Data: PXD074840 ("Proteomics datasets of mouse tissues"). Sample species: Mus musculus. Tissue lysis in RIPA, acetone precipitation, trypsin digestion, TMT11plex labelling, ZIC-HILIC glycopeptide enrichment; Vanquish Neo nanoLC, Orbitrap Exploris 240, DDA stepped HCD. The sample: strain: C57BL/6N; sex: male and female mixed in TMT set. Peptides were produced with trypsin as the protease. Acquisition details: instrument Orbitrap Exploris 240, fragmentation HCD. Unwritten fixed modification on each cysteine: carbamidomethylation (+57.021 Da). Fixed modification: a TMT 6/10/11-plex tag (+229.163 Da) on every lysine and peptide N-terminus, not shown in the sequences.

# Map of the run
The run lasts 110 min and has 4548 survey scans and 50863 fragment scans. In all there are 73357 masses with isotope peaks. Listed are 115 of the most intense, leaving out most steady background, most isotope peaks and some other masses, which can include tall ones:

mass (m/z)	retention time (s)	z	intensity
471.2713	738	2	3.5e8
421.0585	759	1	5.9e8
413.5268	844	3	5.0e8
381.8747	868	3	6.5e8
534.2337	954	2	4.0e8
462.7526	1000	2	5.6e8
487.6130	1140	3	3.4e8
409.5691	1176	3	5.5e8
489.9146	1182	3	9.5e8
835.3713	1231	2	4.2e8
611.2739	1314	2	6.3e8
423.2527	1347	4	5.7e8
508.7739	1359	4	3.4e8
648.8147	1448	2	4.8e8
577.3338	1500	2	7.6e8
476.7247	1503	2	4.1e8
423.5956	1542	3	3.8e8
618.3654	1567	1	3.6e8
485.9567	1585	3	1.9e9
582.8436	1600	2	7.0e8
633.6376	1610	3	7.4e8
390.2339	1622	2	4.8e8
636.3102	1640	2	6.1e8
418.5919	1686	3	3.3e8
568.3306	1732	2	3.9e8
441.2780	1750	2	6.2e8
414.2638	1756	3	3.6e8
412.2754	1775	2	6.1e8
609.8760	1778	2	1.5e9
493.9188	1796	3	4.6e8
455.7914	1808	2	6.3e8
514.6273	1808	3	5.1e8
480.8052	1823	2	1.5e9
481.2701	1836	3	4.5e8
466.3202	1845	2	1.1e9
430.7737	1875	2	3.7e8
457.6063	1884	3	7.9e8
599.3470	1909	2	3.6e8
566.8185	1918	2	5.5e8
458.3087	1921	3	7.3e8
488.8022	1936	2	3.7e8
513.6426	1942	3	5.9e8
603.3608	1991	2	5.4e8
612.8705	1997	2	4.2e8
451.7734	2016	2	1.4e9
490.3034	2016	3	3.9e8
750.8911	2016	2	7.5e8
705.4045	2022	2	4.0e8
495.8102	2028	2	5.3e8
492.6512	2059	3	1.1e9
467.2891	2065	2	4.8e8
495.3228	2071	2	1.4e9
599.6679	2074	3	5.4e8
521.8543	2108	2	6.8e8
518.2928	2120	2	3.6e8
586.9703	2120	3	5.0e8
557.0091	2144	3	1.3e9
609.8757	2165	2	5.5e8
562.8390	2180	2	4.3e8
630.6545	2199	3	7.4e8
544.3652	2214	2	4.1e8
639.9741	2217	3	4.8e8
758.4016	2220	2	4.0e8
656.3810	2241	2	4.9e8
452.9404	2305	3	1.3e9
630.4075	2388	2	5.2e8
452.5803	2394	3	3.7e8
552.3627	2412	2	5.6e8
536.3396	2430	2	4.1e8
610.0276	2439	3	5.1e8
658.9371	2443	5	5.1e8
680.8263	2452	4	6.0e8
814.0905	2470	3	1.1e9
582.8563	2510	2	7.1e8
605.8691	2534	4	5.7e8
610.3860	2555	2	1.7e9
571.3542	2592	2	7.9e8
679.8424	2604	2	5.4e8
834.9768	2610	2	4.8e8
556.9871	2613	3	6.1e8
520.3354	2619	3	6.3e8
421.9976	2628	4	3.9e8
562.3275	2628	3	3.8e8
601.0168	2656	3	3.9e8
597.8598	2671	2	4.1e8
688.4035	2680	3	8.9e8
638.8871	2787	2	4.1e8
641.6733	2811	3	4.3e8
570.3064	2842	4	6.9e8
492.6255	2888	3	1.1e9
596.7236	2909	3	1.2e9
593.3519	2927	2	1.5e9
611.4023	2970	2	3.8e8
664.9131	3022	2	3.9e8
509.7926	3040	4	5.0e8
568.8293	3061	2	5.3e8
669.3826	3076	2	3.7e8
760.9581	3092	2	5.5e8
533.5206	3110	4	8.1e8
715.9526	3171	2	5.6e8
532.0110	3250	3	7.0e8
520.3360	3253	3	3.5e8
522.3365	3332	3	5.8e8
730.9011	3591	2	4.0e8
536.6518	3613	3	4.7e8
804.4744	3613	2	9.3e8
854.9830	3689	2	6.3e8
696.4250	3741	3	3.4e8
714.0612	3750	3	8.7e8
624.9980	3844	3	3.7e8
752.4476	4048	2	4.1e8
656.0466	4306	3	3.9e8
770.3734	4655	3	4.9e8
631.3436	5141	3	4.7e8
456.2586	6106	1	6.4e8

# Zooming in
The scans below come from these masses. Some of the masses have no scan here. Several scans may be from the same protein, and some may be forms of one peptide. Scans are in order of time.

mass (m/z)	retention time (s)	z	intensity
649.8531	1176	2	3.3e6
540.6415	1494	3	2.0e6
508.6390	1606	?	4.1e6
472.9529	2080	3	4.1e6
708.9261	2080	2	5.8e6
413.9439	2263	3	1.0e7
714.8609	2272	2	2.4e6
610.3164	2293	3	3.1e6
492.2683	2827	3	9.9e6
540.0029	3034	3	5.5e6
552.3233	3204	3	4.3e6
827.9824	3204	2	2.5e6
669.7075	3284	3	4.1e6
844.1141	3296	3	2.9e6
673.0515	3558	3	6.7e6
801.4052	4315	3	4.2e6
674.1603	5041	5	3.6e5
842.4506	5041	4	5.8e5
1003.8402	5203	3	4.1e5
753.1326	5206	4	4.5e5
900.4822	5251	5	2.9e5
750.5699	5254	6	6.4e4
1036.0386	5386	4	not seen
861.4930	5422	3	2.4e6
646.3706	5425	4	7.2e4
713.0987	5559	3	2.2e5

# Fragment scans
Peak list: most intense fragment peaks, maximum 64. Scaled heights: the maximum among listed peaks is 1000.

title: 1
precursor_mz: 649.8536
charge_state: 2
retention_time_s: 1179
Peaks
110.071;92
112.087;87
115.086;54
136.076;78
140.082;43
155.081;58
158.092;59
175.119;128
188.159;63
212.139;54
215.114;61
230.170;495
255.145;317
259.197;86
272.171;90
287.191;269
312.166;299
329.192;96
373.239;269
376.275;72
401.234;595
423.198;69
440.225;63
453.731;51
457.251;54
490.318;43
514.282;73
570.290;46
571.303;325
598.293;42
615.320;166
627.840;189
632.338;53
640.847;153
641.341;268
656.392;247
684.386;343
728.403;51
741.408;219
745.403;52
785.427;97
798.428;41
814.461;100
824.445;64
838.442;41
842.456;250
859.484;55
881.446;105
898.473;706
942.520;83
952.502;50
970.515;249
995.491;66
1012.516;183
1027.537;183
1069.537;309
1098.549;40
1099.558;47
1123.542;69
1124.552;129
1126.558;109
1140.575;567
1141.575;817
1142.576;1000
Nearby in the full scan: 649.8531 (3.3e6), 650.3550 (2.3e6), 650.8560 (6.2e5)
Sequences that fit:
1. GNP[Oxidation]GIGTQGPR (90%)
Protein: Collagen alpha-1(XIV) chain (Col14a1, Q80X19)
Fragment annotation:
112.087 Imm-R-NH3
155.081 int(GP)
158.092 y1-NH3
175.119 y1
230.170 tag ion
255.145 y2-NH3
259.197 a1
272.171 y2
287.191 b1
312.166 y3-NH3
329.192 y3
373.239 a2
401.234 b2
440.225 y4-NH3
457.251 y4
514.282 b3
570.290 int(P[Oxidation]GIGTQ)
571.303 b4
598.293 y6-NH3
615.320 y6
640.847 precursor-H2O++
641.341 precursor-NH3++
656.392 a5
684.386 b5
728.403 y7
741.408 b6
785.427 y8
814.461 a7
824.445 b7-H2O
842.456 b7
881.446 y9-NH3
898.473 y9
942.520 a8
952.502 b8-H2O
970.515 b8
995.491 y10-NH3
1012.516 y10
1027.537 b9

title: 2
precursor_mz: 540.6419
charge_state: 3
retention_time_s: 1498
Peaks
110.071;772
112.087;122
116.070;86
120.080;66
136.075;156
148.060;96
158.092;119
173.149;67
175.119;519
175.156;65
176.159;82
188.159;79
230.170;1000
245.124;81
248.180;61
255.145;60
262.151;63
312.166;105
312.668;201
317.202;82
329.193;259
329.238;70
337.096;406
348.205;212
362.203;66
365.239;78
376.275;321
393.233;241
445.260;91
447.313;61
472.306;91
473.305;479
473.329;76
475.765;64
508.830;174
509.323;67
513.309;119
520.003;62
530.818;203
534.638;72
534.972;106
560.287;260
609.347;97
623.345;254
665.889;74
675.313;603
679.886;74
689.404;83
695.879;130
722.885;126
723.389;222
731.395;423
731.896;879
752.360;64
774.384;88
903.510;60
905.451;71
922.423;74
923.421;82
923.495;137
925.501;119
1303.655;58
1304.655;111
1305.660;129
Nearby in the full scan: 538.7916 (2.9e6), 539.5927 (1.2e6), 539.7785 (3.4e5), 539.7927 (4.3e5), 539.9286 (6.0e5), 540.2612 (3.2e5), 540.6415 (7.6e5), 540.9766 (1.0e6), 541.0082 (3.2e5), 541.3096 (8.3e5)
Sequences that fit:
1. SQDDVNKISR (99%)
Protein: Collagen alpha-1(XIV) chain (Col14a1, Q80X19)
Fragment annotation:
112.087 Imm-R-NH3
158.092 y1-NH3
175.119 y1
230.170 tag ion
245.124 y2-NH3
262.151 y2
317.202 b1
445.260 b2
473.305 y6++
530.818 y7++
534.638 precursor-H2O+++
534.972 precursor-H2O+++ isotope
560.287 b3
623.345 b7++
675.313 b4
679.886 b8++
774.384 b5

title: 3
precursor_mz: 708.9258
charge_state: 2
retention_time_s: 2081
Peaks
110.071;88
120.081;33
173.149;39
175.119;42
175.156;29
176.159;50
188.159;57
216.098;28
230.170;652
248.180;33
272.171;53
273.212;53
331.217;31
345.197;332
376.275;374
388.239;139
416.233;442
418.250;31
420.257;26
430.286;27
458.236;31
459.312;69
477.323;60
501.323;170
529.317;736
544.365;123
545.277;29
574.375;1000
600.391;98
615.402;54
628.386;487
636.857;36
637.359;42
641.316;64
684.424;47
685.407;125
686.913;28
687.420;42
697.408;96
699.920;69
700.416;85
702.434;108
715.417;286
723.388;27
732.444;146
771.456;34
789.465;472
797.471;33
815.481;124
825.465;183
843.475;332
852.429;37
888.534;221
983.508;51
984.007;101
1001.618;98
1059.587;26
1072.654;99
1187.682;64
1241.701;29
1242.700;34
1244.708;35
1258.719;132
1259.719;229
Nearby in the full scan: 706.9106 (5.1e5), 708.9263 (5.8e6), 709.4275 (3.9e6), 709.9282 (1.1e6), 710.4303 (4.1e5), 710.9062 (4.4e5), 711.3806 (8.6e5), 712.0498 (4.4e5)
Sequences that fit:
1. DALVSQPTK (99%)
Protein: Collagen alpha-1(XIV) chain (Col14a1, Q80X19)
Fragment annotation:
216.098 int(SQ)
230.170 tag ion
345.197 b1
376.275 y1
388.239 a2
416.233 b2
459.312 y2-H2O
477.323 y2
529.317 b3
574.375 y3
600.391 a4
628.386 b4
684.424 y4-H2O
685.407 y4-NH3
687.420 a5
697.408 b5-H2O
699.920 precursor-H2O++
700.416 precursor-NH3++
702.434 y4
715.417 b5
771.456 y5-H2O
789.465 y5
815.481 a6
825.465 b6-H2O
843.475 b6
888.534 y6
1001.618 y7
1072.654 y8

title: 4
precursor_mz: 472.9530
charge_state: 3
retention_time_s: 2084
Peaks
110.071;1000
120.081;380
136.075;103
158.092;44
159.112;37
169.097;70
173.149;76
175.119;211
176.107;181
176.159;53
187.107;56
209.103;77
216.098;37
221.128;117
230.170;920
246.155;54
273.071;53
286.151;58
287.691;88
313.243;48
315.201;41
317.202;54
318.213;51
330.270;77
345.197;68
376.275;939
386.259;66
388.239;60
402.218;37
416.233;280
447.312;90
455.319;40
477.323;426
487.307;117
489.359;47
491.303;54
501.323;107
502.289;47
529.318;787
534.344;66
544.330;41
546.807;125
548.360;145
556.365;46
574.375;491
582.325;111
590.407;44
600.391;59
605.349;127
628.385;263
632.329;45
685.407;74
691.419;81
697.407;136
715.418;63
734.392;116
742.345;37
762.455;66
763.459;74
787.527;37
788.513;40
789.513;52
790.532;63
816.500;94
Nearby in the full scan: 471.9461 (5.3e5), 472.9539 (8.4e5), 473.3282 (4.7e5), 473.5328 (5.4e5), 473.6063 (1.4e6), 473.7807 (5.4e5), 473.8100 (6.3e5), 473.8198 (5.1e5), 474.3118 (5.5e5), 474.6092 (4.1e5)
Same neutral mass as scan 3, at another charge and at about the same time. The peaks in common include that scan's b1, b2, b3, b4, b5, y1, y2 and y3.
Sequences that fit:
1. DALVSQPTK (99%)
Protein: Collagen alpha-1(XIV) chain (Col14a1, Q80X19)
Fragment annotation:
159.112 int(VS-CO)
169.097 int(VS-H2O)
187.107 int(VS)
216.098 int(SQ)
230.170 tag ion
287.691 y3++
317.202 a1
345.197 b1
376.275 y1
388.239 a2
416.233 b2
477.323 y2
529.318 b3
556.365 y3-H2O
574.375 y3
600.391 a4
628.385 b4
685.407 y4-NH3
697.407 b5-H2O
715.418 b5

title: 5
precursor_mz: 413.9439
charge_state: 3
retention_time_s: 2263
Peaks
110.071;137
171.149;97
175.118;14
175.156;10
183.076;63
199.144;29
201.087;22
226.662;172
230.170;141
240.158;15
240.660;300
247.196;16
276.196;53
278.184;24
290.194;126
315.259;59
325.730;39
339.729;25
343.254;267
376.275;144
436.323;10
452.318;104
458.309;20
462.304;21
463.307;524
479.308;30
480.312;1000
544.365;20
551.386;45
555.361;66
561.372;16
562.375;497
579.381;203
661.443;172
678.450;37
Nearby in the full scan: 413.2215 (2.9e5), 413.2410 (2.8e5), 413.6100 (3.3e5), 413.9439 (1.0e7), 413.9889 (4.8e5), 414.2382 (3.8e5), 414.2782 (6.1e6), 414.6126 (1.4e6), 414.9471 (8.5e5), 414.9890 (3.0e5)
Sequences that fit:
1. LHVVVSK (99%)
Protein: Collagen alpha-1(XIV) chain (Col14a1, Q80X19)
Fragment annotation:
110.071 Imm-H
171.149 int(VV-CO)
199.144 int(VV)
230.170 tag ion
240.660 b2++
290.194 b3++
315.259 a1
339.729 b4++
343.254 b1
376.275 y1
452.318 a2
462.304 b2-H2O
463.307 y2
480.312 b2
544.365 y3-H2O
551.386 a3
561.372 b3-H2O
562.375 y3
579.381 b3
661.443 y4
678.450 b4

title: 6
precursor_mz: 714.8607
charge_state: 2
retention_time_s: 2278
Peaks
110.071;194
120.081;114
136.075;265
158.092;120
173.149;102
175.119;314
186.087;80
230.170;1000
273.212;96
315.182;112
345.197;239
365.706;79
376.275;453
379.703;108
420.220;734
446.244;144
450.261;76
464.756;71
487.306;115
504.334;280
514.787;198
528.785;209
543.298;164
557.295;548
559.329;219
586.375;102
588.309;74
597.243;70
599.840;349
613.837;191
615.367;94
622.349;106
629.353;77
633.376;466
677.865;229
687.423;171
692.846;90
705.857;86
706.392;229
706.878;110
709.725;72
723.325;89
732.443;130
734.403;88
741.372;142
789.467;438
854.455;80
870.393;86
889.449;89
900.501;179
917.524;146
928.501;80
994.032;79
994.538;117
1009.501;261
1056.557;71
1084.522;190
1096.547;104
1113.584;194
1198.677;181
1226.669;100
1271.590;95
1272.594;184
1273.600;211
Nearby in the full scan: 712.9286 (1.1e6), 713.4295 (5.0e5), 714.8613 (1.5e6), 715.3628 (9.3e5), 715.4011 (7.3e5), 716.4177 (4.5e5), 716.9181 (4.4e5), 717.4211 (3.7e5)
Sequences that fit:
1. DTLFTSDSGTR (99%)
Protein: Collagen alpha-1(XIV) chain (Col14a1, Q80X19)
Fragment annotation:
120.081 Imm-F
158.092 y1-NH3
175.119 y1
230.170 tag ion
345.197 b1
420.220 y4
446.244 b2
559.329 b3
705.857 precursor-H2O++
706.392 b4
723.325 y7
870.393 y8
1009.501 b7
1084.522 y10

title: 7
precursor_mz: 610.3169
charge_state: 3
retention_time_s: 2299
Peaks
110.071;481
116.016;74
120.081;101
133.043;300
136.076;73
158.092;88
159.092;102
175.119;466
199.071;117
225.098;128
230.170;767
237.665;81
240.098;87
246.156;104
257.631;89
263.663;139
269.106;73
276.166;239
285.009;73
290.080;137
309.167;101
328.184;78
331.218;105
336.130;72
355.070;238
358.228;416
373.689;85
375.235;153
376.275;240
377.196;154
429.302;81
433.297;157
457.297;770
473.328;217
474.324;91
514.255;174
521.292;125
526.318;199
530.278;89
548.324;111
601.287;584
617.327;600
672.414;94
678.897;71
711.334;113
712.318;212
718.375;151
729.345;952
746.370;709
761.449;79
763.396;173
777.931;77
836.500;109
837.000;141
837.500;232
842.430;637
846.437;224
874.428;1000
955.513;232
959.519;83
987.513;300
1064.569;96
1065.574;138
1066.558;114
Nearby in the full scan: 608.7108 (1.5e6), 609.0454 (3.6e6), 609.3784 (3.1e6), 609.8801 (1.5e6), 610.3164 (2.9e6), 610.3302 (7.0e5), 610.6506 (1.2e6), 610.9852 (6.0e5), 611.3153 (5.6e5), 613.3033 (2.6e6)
Sequences that fit:
1. QVCEQLIQSHMAR (99%)
Protein: Collagen alpha-1(XIV) chain (Col14a1, Q80X19)
Fragment annotation:
110.071 Imm-H
133.043 Imm-C(cam)
158.092 y1-NH3
175.119 y1
225.098 int(SH)
230.170 tag ion
246.156 y2
257.631 y4++
269.106 int(HM)
290.080 int(CE)
358.228 b1
377.196 y3
429.302 a2
457.297 b2
514.255 y4
601.287 y5
617.327 b3
711.334 y6-H2O
712.318 y6-NH3
718.375 a4
729.345 y6
746.370 b4
842.430 y7
846.437 a5
874.428 b5
955.513 y8
959.519 a6
987.513 b6

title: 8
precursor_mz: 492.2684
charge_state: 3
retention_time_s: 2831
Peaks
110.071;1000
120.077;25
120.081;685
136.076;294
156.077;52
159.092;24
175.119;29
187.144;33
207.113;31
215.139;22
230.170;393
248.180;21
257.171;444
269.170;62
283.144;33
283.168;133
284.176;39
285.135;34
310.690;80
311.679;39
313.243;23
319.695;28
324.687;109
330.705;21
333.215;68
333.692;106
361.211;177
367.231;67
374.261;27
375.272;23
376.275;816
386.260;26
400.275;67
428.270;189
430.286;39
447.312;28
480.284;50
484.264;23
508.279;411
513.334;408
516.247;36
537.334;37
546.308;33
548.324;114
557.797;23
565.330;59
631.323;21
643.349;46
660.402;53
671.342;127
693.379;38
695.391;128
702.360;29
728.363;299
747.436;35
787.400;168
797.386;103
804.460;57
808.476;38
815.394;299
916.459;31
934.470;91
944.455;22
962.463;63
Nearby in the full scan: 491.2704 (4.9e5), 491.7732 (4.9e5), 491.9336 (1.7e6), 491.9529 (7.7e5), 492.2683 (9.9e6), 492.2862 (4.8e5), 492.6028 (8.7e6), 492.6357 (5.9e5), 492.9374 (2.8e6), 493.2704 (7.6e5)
Sequences that fit:
1. MFYGSFHK (99%)
Protein: Collagen alpha-1(XIV) chain (Col14a1, Q80X19)
Fragment annotation:
110.071 Imm-H
120.081 Imm-F
136.076 Imm-Y
230.170 tag ion
257.171 y2++
285.135 int(FH)
330.705 y3++
333.215 a1
361.211 b1
376.275 y1
480.284 a2
484.264 y6++
508.279 b2
513.334 y2
557.797 y7++
643.349 a3
660.402 y3
671.342 b3
728.363 b4
747.436 y4
787.400 a5
797.386 b5-H2O
804.460 y5
815.394 b5
934.470 a6
944.455 b6-H2O
962.463 b6

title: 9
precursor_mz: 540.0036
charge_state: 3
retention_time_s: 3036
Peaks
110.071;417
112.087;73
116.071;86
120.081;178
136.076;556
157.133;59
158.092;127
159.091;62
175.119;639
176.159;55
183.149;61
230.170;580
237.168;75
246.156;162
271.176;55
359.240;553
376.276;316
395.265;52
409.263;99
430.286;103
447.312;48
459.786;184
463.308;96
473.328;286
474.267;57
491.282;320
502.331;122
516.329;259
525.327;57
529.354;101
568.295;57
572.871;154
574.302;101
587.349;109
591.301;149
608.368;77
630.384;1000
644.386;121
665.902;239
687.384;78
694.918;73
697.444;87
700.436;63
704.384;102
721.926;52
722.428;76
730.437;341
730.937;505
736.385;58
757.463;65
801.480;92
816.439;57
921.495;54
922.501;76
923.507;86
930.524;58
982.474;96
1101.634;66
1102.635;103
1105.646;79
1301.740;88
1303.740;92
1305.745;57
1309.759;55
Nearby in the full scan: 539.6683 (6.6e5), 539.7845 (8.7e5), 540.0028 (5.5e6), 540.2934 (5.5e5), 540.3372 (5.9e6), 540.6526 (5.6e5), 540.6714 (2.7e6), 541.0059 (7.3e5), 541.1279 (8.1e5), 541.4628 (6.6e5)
Sequences that fit:
1. TKETLLDAIR (99%)
Protein: Collagen alpha-1(XIV) chain (Col14a1, Q80X19)
Fragment annotation:
112.087 Imm-R-NH3
158.092 y1-NH3
175.119 y1
230.170 tag ion
271.176 y2-NH3
359.240 y3
409.263 b3++
459.786 b4++
474.267 y4
516.329 b5++
572.871 b6++
587.349 y5
630.384 b7++
665.902 b8++
700.436 y6
801.480 y7
930.524 y8

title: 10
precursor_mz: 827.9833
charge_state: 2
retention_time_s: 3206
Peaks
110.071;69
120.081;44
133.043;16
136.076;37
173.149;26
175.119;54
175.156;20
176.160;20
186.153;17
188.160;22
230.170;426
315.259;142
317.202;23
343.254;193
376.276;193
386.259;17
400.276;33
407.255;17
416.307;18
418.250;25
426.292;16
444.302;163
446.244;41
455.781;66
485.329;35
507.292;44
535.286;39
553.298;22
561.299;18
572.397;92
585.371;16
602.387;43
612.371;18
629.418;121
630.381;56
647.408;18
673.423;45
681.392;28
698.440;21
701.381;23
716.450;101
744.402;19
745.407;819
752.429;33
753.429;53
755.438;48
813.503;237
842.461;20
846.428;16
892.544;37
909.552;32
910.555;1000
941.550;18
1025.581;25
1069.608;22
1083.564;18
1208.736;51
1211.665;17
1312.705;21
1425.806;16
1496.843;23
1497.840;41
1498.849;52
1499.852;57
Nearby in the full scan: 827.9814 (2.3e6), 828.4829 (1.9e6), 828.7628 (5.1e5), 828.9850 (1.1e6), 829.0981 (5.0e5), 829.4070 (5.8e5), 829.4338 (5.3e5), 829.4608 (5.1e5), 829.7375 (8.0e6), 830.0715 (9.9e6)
Sequences that fit:
1. ITWDPPSGPVK (99%)
Protein: Collagen alpha-1(XIV) chain (Col14a1, Q80X19)
Fragment annotation:
230.170 tag ion
315.259 a1
343.254 b1
376.276 y1
407.255 y6++
416.307 a2
426.292 b2-H2O
444.302 b2
455.781 y7++
535.286 int(PPSGPV)
572.397 y3
602.387 a3
612.371 b3-H2O
629.418 y4
630.381 b3
698.440 y5-H2O
716.450 y5
745.407 b4
813.503 y6
842.461 b5
892.544 y7-H2O
910.555 y7
1025.581 y8
1083.564 b8
1211.665 y9
1312.705 y10

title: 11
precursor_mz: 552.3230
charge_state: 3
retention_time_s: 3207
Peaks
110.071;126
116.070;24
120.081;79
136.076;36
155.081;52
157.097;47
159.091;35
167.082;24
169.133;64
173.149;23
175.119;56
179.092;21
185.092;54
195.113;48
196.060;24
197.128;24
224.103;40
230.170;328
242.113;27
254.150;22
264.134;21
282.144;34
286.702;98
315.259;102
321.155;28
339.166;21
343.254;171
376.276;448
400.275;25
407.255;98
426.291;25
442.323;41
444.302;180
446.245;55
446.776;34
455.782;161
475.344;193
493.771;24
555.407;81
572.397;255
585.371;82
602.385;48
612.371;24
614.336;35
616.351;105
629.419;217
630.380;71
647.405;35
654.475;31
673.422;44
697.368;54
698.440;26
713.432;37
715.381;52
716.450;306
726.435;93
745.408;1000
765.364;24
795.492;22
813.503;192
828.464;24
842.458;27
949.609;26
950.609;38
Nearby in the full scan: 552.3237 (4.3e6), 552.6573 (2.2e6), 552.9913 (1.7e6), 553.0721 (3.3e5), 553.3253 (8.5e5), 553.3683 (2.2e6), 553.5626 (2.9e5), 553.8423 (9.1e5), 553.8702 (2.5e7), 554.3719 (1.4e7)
The same neutral mass as scan 10, in a different charge state and at about the same time. The peaks in common include that scan's b5, y1, y3, y4, y5, y6, y6++ and y7++.
Sequences that fit:
1. ITWDPPSGPVK (99%)
Protein: Collagen alpha-1(XIV) chain (Col14a1, Q80X19)
Fragment annotation:
155.081 int(GP)
157.097 int(PS-CO)
159.091 Imm-W
167.082 int(PS-H2O)
169.133 int(PV-CO)
185.092 int(PS)
195.113 int(PP)
197.128 int(PV)
224.103 int(PSG-H2O)
230.170 tag ion
242.113 int(PSG)
254.150 int(GPV)
264.134 int(PPS-H2O)
282.144 int(PPS)
286.702 y3++
315.259 a1
339.166 int(PPSG)
343.254 b1
376.276 y1
407.255 y6++
426.291 b2-H2O
444.302 b2
446.776 y7-H2O++
455.782 y7++
475.344 y2
572.397 y3
602.385 a3
612.371 b3-H2O
629.419 y4
630.380 b3
698.440 y5-H2O
716.450 y5
745.408 b4
795.492 y6-H2O
813.503 y6
842.458 b5

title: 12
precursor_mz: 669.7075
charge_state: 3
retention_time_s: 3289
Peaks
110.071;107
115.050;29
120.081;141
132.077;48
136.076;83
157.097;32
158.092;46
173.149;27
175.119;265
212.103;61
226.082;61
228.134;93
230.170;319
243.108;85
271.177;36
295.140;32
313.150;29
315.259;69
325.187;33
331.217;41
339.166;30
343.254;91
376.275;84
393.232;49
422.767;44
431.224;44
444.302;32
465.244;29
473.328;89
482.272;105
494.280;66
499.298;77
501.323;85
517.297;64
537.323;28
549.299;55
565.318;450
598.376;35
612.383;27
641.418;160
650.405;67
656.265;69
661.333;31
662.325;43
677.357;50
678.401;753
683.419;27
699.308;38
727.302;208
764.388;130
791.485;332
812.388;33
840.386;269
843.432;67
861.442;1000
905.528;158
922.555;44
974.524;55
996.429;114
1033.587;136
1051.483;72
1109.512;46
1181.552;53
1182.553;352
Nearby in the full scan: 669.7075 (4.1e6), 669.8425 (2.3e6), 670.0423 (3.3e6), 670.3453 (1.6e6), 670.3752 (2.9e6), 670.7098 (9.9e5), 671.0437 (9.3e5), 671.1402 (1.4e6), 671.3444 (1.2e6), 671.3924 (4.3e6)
Sequences that fit:
1. YTAILNQIPSQSSSIR (99%)
Protein: Collagen alpha-1(XIV) chain (Col14a1, Q80X19)
Fragment annotation:
136.076 Imm-Y
158.092 y1-NH3
175.119 y1
228.134 int(LN)
230.170 tag ion
243.108 int(NQ)
271.177 y2-NH3
295.140 int(PSQ-H2O)
313.150 int(PSQ)
393.232 b1
431.224 y8++
494.280 b2
537.323 a3
549.299 y5
565.318 b3
650.405 a4
677.357 y6
678.401 b4
764.388 y7
791.485 b5
843.432 y8-H2O
861.442 y8
905.528 b6
974.524 y9
1033.587 b7

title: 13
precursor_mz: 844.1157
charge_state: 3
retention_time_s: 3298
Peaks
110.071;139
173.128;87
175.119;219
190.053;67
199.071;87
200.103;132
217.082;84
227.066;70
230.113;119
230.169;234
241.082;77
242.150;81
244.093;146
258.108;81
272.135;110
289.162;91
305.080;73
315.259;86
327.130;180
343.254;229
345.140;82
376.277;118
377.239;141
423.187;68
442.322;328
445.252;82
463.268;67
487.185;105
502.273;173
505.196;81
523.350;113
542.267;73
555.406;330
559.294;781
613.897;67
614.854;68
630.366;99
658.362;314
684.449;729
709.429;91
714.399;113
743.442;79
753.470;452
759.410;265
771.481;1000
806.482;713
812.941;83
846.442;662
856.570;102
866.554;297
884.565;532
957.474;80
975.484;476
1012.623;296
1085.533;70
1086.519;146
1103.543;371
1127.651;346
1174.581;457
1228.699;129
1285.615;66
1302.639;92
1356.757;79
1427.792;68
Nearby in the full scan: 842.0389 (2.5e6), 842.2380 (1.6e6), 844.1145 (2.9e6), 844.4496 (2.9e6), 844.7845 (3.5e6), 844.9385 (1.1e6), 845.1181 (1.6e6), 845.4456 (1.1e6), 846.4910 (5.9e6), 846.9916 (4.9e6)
Sequences that fit:
1. IVLESLQDTQAQESTVGGGVNR (99%)
Protein: Collagen alpha-1(XIV) chain (Col14a1, Q80X19)
Fragment annotation:
175.119 y1
199.071 int(ES-H2O)
200.103 int(QA)
217.082 int(ES)
230.113 int(TQ)
230.169 tag ion
242.150 int(LQ)
244.093 int(QD)
258.108 int(QE)
272.135 y2-NH3
289.162 y2
315.259 a1
327.130 int(QDT-H2O)
343.254 b1
345.140 int(QDT)
442.322 b2
445.252 y4
502.273 y5
542.267 y6-NH3
555.406 b3
559.294 y6
658.362 y7
684.449 b4
753.470 b5-H2O
759.410 y8
771.481 b5
846.442 y9
856.570 a6
866.554 b6-H2O
884.565 b6
957.474 y10-H2O
975.484 y10
1012.623 b7
1085.533 y11-H2O
1086.519 y11-NH3
1103.543 y11
1127.651 b8
1174.581 y12
1228.699 b9
1285.615 y13-NH3
1302.639 y13
1356.757 b10
1427.792 b11

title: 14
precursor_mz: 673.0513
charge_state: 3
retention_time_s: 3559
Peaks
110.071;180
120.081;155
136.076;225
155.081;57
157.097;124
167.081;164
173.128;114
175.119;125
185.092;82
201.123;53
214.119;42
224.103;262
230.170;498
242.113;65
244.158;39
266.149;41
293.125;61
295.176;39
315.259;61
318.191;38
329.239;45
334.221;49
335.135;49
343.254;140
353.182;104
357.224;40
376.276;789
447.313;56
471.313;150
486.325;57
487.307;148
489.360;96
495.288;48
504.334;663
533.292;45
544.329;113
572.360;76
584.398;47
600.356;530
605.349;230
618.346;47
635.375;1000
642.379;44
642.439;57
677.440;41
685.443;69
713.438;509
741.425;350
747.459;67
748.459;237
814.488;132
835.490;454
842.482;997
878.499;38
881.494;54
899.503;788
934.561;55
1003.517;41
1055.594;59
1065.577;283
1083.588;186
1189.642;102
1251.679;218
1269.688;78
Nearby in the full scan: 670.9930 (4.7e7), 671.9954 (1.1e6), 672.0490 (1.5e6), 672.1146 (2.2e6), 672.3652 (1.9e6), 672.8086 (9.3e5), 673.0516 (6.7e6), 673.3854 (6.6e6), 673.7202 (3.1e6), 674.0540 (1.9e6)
Sequences that fit:
1. LQELEGPSVSIMQK (99%)
Protein: Collagen alpha-1(XIV) chain (Col14a1, Q80X19)
Fragment annotation:
155.081 int(GP)
157.097 int(PS-CO)
167.081 int(PS-H2O)
173.128 int(SI-CO)
185.092 int(PS)
201.123 int(SI)
224.103 int(GPS-H2O)
230.170 tag ion
242.113 int(GPS)
244.158 y2-NH3++
315.259 a1
318.191 y3++
343.254 b1
376.276 y1
471.313 b2
486.325 y2-H2O
487.307 y2-NH3
504.334 y2
572.360 a3
600.356 b3
618.346 y3-NH3
635.375 y3
685.443 a4
713.438 b4
748.459 y4
814.488 a5
835.490 y5
842.482 b5
881.494 b6-H2O
899.503 b6
934.561 y6
1055.594 a8
1065.577 b8-H2O
1083.588 b8
1251.679 b10-H2O
1269.688 b10

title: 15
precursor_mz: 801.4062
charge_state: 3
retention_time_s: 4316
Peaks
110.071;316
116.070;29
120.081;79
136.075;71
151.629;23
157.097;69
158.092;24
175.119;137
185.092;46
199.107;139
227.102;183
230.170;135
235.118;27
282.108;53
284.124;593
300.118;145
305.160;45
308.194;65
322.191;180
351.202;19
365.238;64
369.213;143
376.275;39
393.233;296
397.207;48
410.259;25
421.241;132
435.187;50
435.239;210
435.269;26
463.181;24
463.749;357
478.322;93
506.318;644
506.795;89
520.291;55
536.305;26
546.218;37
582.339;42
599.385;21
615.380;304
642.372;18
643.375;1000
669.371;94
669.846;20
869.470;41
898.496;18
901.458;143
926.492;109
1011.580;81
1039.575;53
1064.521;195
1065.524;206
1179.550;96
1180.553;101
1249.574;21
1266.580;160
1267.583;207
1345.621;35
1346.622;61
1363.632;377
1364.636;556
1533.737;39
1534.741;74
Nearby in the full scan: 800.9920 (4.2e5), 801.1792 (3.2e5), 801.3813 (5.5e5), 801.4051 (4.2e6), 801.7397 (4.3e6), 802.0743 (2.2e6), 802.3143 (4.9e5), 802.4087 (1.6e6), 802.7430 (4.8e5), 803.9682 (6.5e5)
Sequences that fit:
1. YLHPEGLPSDYTMSFLFR (99%)
Protein: Collagen alpha-1(XIV) chain (Col14a1, Q80X19)
Fragment annotation:
110.071 Imm-H
120.081 Imm-F
136.075 Imm-Y
157.097 int(PS-CO)
158.092 y1-NH3
175.119 y1
185.092 int(PS)
199.107 int(PE-CO)
227.102 int(PE)
230.170 tag ion
235.118 int(HP)
282.108 int(PSD-H2O)
284.124 int(PEG)
300.118 int(PSD)
305.160 y2-NH3
365.238 a1
393.233 b1
397.207 int(PEGL)
435.239 b5++
435.269 y3
463.181 int(PSDY)
463.749 b6++
478.322 a2
506.318 b2
520.291 b7++
582.339 y4
615.380 a3
643.375 b3
669.371 y5
669.846 b10++
869.470 b5
898.496 a6
901.458 y7
926.492 b6
1011.580 a7
1039.575 b7
1064.521 y8
1065.524 y8 isotope
1179.550 y9
1180.553 y9 isotope
1266.580 y10
1267.583 y10 isotope
1345.621 y11-H2O
1363.632 y11
1364.636 y11 isotope
1533.737 y13

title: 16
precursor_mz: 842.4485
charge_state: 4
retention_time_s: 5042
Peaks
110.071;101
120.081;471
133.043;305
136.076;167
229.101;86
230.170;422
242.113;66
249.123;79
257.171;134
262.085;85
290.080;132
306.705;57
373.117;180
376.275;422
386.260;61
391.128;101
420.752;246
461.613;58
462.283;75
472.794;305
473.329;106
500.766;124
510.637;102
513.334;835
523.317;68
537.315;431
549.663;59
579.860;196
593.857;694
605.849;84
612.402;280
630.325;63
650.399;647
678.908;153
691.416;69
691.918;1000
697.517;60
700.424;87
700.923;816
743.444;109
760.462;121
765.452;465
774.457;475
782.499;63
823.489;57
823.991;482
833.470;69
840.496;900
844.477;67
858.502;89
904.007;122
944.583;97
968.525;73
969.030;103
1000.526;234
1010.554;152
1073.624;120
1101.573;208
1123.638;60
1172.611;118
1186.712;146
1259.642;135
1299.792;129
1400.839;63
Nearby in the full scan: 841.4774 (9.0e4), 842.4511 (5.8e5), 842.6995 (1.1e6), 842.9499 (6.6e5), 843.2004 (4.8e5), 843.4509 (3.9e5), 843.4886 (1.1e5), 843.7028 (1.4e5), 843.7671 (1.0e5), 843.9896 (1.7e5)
Sequences that fit:
1. KIEDELITFVCETASATCPMVHK (99%)
Protein: Collagen alpha-1(XIV) chain (Col14a1, Q80X19)
Fragment annotation:
110.071 Imm-H
120.081 Imm-F
133.043 Imm-C(cam)
229.101 int(PM)
230.170 tag ion
249.123 int(TF)
257.171 y2++
262.085 int(TC)
290.080 int(CE)
306.705 y3++
373.117 int(CET-H2O)
376.275 y1
391.128 int(CET)
420.752 y5++
472.794 b4++
500.766 y6++
513.334 y2
537.315 b5++
593.857 b6++
612.402 y3
630.325 y9++
650.399 b7++
691.918 b8-H2O++
700.923 b8++
743.444 y4
765.452 b9-H2O++
774.457 b9++
823.991 b10++
840.496 y5
904.007 b11++
944.583 b4
968.525 b12++
969.030 b12++ isotope
1000.526 y6
1073.624 b5
1101.573 y7
1172.611 y8
1186.712 b6
1259.642 y9
1299.792 b7
1400.839 b8

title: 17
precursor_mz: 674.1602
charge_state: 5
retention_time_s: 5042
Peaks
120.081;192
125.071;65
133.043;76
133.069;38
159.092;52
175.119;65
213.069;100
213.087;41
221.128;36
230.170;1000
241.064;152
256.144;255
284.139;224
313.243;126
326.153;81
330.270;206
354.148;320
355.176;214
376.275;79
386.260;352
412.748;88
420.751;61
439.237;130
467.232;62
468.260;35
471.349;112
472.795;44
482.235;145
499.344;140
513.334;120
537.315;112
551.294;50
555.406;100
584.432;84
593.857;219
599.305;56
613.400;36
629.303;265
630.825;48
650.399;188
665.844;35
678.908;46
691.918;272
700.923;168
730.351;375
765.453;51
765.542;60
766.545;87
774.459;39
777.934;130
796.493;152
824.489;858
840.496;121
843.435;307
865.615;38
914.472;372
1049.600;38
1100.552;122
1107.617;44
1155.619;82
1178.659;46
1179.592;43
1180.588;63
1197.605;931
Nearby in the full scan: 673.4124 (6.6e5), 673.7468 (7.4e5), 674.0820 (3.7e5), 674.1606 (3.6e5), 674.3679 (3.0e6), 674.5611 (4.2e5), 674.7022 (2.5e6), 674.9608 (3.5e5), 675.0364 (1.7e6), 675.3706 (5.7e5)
Same neutral mass as scan 16, at another charge and at about the same time. Shared peaks include scan 16's b6++, b7++, b8++, b9++, y1, y2, y5 and y5++.
Sequences that fit:
1. KIEDELITFVCETASATCPMVHK (99%)
Protein: Collagen alpha-1(XIV) chain (Col14a1, Q80X19)
Fragment annotation:
120.081 Imm-F
133.043 Imm-C(cam)
230.170 tag ion
376.275 y1
420.751 y5++
472.795 b4++
513.334 y2
537.315 b5++
551.294 y7++
593.857 b6++
650.399 b7++
665.844 y10++
691.918 b8-H2O++
700.923 b8++
765.453 b9-H2O++
774.459 b9++
840.496 y5

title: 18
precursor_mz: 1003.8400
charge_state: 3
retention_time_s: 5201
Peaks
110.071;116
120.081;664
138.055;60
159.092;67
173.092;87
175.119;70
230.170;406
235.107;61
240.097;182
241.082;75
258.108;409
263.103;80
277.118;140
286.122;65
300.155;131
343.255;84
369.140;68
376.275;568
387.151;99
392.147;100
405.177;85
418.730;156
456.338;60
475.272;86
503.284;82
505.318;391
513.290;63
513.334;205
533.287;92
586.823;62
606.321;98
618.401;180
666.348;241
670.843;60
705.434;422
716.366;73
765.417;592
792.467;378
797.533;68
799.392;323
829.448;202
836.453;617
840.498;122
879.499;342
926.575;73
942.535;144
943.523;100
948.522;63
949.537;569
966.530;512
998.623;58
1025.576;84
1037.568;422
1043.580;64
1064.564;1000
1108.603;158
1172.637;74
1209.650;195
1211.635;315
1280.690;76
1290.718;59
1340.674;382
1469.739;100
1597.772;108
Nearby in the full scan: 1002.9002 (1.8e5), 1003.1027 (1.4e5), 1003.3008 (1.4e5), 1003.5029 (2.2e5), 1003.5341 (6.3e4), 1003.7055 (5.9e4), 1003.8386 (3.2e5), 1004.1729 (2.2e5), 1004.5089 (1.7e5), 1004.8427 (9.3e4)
Sequences that fit:
1. LCYVALDFEQEMATAASSSSLEK with an M+1 precursor (90%)
Protein: Actin, cytoplasmic 2 (Actg1, P63260) (or a close relative)
Fragment annotation:
120.081 Imm-F
173.092 int(AT)
230.170 tag ion
235.107 int(DF-CO)
240.097 int(EQ-H2O)
258.108 int(EQ)
263.103 int(DF)
277.118 int(FE)
300.155 int(ALD)
343.255 b1
369.140 int(EQE-H2O)
376.275 y1
387.151 int(EQE)
392.147 int(DFE)
405.177 int(FEQ)
503.284 b2
505.318 y2
618.401 y3
666.348 b3
705.434 y4
765.417 b4
792.467 y5
836.453 b5
879.499 y6
948.522 y7-H2O
949.537 b6
966.530 y7
1037.568 y8
1064.564 b7
1108.603 y9
1209.650 y10
1211.635 b8
1280.690 y11
1340.674 b9
1597.772 b11

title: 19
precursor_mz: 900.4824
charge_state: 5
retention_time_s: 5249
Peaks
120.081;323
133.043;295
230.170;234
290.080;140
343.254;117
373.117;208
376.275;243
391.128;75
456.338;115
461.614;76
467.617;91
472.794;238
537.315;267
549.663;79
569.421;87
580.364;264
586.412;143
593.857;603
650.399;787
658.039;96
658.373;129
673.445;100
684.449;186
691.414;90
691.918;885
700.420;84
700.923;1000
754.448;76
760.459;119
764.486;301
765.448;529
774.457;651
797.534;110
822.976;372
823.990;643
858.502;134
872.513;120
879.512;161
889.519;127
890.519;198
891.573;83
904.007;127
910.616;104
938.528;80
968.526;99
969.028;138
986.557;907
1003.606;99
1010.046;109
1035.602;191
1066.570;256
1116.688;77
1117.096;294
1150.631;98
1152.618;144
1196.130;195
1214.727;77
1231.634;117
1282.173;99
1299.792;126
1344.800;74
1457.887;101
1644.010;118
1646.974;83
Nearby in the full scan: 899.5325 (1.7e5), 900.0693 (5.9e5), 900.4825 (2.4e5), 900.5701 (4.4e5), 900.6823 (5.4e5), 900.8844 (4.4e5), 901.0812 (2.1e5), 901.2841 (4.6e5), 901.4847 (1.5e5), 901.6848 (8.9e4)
Relative to scan 16, this peptide measures about 1131.61 Da heavier. The peaks in common include that scan's b7, b7++, b8++, b9++, b10++, b11++, b12++ and y1. Moved by the same mass, divided by the ion's charge: scan 16's y2++ to 822.976 (y11++ here), y3++ to 872.513 (y12++ here), y5++ to 986.557 (y14++ here), y6++ to 1066.570 (y15++ here), y9++ to 1196.130 (y18++ here).
Sequences that fit:
1. KIEDELITFVCETASATCPMVHKDGVDLAGFK (99%)
Protein: Collagen alpha-1(XIV) chain (Col14a1, Q80X19)
Fragment annotation:
120.081 Imm-F
133.043 Imm-C(cam)
230.170 tag ion
290.080 int(CE)
373.117 int(CET-H2O)
376.275 y1
391.128 int(CET)
472.794 b4++
537.315 b5++
580.364 y3
593.857 b6++
650.399 b7++
658.039 y14+++
658.373 y14+++ isotope
691.918 b8-H2O++
700.923 b8++
754.448 y10++
764.486 y5
765.448 b9-H2O++
774.457 b9++
822.976 y11++
823.990 b10++
872.513 y12++
879.512 y6
904.007 b11++
968.526 b12++
969.028 b12++ isotope
986.557 y14++
1010.046 b13-H2O++
1035.602 y8
1066.570 y15++
1117.096 y16++
1150.631 y9
1152.618 y17++
1196.130 y18++
1282.173 y20++
1299.792 b7
1646.974 b10
Probable second peptide in the scan: IILDLISESPIK, 2+, precursor 900.07. Ions: b2 456.338, b3 569.421, y3 586.412, y4 673.445, b4 684.449, b5 797.534, y6 889.519, b6 910.616

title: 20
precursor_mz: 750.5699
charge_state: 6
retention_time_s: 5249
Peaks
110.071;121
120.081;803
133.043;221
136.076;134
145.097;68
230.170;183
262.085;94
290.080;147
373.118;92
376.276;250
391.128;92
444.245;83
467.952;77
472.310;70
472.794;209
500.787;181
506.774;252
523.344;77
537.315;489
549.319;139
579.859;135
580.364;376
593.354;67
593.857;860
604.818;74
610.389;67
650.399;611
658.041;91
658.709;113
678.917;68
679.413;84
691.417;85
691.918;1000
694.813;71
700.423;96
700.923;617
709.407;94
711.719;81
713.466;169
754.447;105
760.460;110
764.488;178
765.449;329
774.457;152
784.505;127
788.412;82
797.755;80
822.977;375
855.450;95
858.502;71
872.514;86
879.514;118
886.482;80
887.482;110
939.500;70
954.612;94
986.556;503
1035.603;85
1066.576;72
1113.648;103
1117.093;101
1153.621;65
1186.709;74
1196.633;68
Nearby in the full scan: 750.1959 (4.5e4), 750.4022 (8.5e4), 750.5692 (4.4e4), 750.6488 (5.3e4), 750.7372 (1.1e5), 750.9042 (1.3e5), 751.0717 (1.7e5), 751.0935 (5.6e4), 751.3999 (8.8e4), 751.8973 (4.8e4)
Same neutral mass as scan 19, at another charge and at about the same time. Recurring here: scan 19's y8, y10++, y11++, y12++, y14++, y14+++, y15++ and y16++.
Sequences that fit:
1. KIEDELITFVCETASATCPMVHKDGVDLAGFK (99%)
Protein: Collagen alpha-1(XIV) chain (Col14a1, Q80X19)
Fragment annotation:
110.071 Imm-H
120.081 Imm-F
133.043 Imm-C(cam)
230.170 tag ion
262.085 int(TC)
290.080 int(CE)
373.118 int(CET-H2O)
376.276 y1
391.128 int(CET)
472.794 b4++
523.344 y2
537.315 b5++
580.364 y3
593.857 b6++
650.399 b7++
658.041 y14+++
691.918 b8-H2O++
700.923 b8++
754.447 y10++
764.488 y5
765.449 b9-H2O++
774.457 b9++
797.755 y18+++
822.977 y11++
872.514 y12++
879.514 y6
986.556 y14++
1035.603 y8
1066.576 y15++
1117.093 y16++
1186.709 b6

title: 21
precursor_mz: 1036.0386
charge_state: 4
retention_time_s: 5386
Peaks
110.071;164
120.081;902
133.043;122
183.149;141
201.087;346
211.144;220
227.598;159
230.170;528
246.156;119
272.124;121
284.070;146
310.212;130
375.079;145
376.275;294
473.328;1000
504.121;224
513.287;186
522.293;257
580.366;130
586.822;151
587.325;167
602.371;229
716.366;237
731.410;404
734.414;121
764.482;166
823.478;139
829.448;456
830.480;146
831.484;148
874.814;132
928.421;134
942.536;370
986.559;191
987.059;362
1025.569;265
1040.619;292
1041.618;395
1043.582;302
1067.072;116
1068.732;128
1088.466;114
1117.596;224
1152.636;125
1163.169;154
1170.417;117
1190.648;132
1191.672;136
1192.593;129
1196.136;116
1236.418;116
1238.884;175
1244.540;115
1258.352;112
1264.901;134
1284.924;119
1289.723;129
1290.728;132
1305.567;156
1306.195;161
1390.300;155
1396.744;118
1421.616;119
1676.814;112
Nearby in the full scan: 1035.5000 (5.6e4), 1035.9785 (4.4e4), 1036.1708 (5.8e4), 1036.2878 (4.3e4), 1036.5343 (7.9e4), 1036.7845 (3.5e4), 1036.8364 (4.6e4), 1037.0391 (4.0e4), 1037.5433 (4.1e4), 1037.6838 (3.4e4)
Compared with scan 19, this peptide measures about 357.25 Da lighter. Shared peaks include that scan's y1, y3, y5, y14++ and y18++. Moved by the same mass: that scan's b7 to 942.536 (b6 here), b10 to 1289.723 (b9 here).
Sequences that fit:
1. IEDELITFVCETASATCPMVHKDGVDLAGFK (90%)
Protein: Collagen alpha-1(XIV) chain (Col14a1, Q80X19)
Fragment annotation:
110.071 Imm-H
120.081 Imm-F
133.043 Imm-C(cam)
230.170 tag ion
272.124 int(DGV)
376.275 y1
580.366 y3
587.325 b3
716.366 b4
764.482 y5
829.448 b5
942.536 b6
986.559 y14++
987.059 y14++ isotope
1025.569 b7-H2O
1043.582 b7
1190.648 b8
1196.136 y18++
1289.723 b9
1290.728 b9 isotope

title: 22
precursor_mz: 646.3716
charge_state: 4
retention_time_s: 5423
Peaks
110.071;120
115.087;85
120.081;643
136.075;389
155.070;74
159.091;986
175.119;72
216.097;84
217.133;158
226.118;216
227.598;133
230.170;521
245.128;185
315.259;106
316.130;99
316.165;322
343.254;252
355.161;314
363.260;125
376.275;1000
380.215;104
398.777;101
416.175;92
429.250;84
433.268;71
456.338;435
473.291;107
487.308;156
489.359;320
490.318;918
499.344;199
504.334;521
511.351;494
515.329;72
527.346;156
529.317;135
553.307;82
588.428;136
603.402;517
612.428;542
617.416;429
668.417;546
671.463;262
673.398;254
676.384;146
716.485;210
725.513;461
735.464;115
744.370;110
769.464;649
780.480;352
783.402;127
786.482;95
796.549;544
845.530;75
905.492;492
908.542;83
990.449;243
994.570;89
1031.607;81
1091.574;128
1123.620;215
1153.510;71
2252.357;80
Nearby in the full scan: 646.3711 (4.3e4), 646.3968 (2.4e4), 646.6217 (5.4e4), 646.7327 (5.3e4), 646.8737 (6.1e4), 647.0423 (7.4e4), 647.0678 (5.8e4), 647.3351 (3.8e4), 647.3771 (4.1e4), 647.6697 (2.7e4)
Sequences that fit:
1. ILPDTPQEPFALWEILNK (99%)
Protein: Collagen alpha-1(XIV) chain (Col14a1, Q80X19)
Fragment annotation:
120.081 Imm-F
159.091 Imm-W
217.133 int(PF-CO)
226.118 int(PQ)
230.170 tag ion
245.128 int(PF)
315.259 a1
316.130 int(WE)
316.165 int(PFA)
343.254 b1
355.161 int(PQE)
376.275 y1
429.250 int(PFAL)
456.338 b2
473.291 y2-NH3
490.318 y2
603.402 y3
668.417 b4
716.485 y4
744.370 int(PFALWE)
769.464 b5
845.530 y5
994.570 b7
1031.607 y6
1123.620 b8
Probable second peptide in the scan: ALDFTQWLM[Oxidation]VLK, 3+, precursor 647.04. Ions: y2 489.359, b3 529.317, y3 588.428, b4 676.384, y4 735.464, b6 905.492, b7 1091.574

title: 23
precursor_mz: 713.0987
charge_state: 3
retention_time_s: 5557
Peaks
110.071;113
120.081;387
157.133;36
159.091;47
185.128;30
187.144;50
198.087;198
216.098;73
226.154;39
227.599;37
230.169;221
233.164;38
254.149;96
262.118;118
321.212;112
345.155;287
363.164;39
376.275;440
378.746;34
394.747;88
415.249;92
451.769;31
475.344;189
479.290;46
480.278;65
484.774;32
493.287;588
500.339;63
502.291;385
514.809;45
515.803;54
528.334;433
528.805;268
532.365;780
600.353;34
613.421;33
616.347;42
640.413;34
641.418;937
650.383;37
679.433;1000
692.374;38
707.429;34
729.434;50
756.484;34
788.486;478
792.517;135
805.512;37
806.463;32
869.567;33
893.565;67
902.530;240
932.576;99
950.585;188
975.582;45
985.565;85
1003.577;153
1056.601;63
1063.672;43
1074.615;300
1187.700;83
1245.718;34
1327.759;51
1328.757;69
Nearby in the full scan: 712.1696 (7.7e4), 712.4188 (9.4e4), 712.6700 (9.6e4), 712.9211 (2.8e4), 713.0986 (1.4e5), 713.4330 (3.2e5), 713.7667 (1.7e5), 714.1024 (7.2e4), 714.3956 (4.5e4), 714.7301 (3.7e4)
Sequences that fit:
1. ANIIFNTALGTIFGVK (99%)
Protein: Sulfide:quinone oxidoreductase, mitochondrial (Sqor, Q9R112)
Fragment annotation:
120.081 Imm-F
157.133 int(AL-CO)
185.128 int(AL)
198.087 int(NT-H2O)
216.098 int(NT)
230.169 tag ion
262.118 int(FN)
345.155 int(FNT-H2O)
363.164 int(FNT)
376.275 y1
415.249 b2
475.344 y2
500.339 a3
528.334 b3
532.365 y3
613.421 a4
641.418 b4
679.433 y4
788.486 b5
792.517 y5
893.565 y6
902.530 b6
932.576 y7-H2O
950.585 y7
975.582 a7
985.565 b7-H2O
1003.577 b7
1056.601 b8-H2O
1063.672 y8
1074.615 b8
1187.700 b9
1327.759 b11-H2O
1328.757 b11-H2O isotope

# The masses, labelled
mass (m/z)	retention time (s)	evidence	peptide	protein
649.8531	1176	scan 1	GNP[Oxidation]GIGTQGPR	Col14a1
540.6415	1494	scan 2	SQDDVNKISR	Col14a1
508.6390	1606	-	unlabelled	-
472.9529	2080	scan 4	DALVSQPTK	Col14a1
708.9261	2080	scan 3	DALVSQPTK	Col14a1
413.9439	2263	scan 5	LHVVVSK	Col14a1
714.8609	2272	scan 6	DTLFTSDSGTR	Col14a1
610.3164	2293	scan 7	QVCEQLIQSHMAR	Col14a1
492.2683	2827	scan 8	MFYGSFHK	Col14a1
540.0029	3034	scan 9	TKETLLDAIR	Col14a1
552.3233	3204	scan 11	ITWDPPSGPVK	Col14a1
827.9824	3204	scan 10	ITWDPPSGPVK	Col14a1
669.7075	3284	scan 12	YTAILNQIPSQSSSIR	Col14a1
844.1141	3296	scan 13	IVLESLQDTQAQESTVGGGVNR	Col14a1
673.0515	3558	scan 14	LQELEGPSVSIMQK	Col14a1
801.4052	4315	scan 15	YLHPEGLPSDYTMSFLFR	Col14a1
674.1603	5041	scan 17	KIEDELITFVCETASATCPMVHK	Col14a1
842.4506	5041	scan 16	KIEDELITFVCETASATCPMVHK	Col14a1
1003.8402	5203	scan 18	LCYVALDFEQEMATAASSSSLEK with an M+1 precursor	Actg1 (or a close relative)
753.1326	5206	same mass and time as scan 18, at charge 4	LCYVALDFEQEMATAASSSSLEK with an M+1 precursor	Actg1 (or a close relative)
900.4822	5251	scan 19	KIEDELITFVCETASATCPMVHKDGVDLAGFK	Col14a1
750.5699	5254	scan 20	KIEDELITFVCETASATCPMVHKDGVDLAGFK	Col14a1
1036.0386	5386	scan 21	IEDELITFVCETASATCPMVHKDGVDLAGFK	Col14a1
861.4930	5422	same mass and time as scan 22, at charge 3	ILPDTPQEPFALWEILNK	Col14a1
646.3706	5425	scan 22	ILPDTPQEPFALWEILNK	Col14a1
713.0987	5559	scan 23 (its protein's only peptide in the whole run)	ANIIFNTALGTIFGVK	Sqor (rests on one peptide)

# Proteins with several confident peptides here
- Scans 1, 2, 3, 4, 5, 6, 7, 8, 9, 10, 11, 12, 13, 14, 15, 16, 17, 19, 20, 21 and 22: 17 peptides of Collagen alpha-1(XIV) chain (Col14a1, Q80X19). These scans cover residues 848-858, 951-972, 992-1005, 1093-1102, 1122-1132, 1147-1156, 1201-1232, 1268-1312, 1353-1367, 1623-1651 and 1703-1713 of its 1797 residues.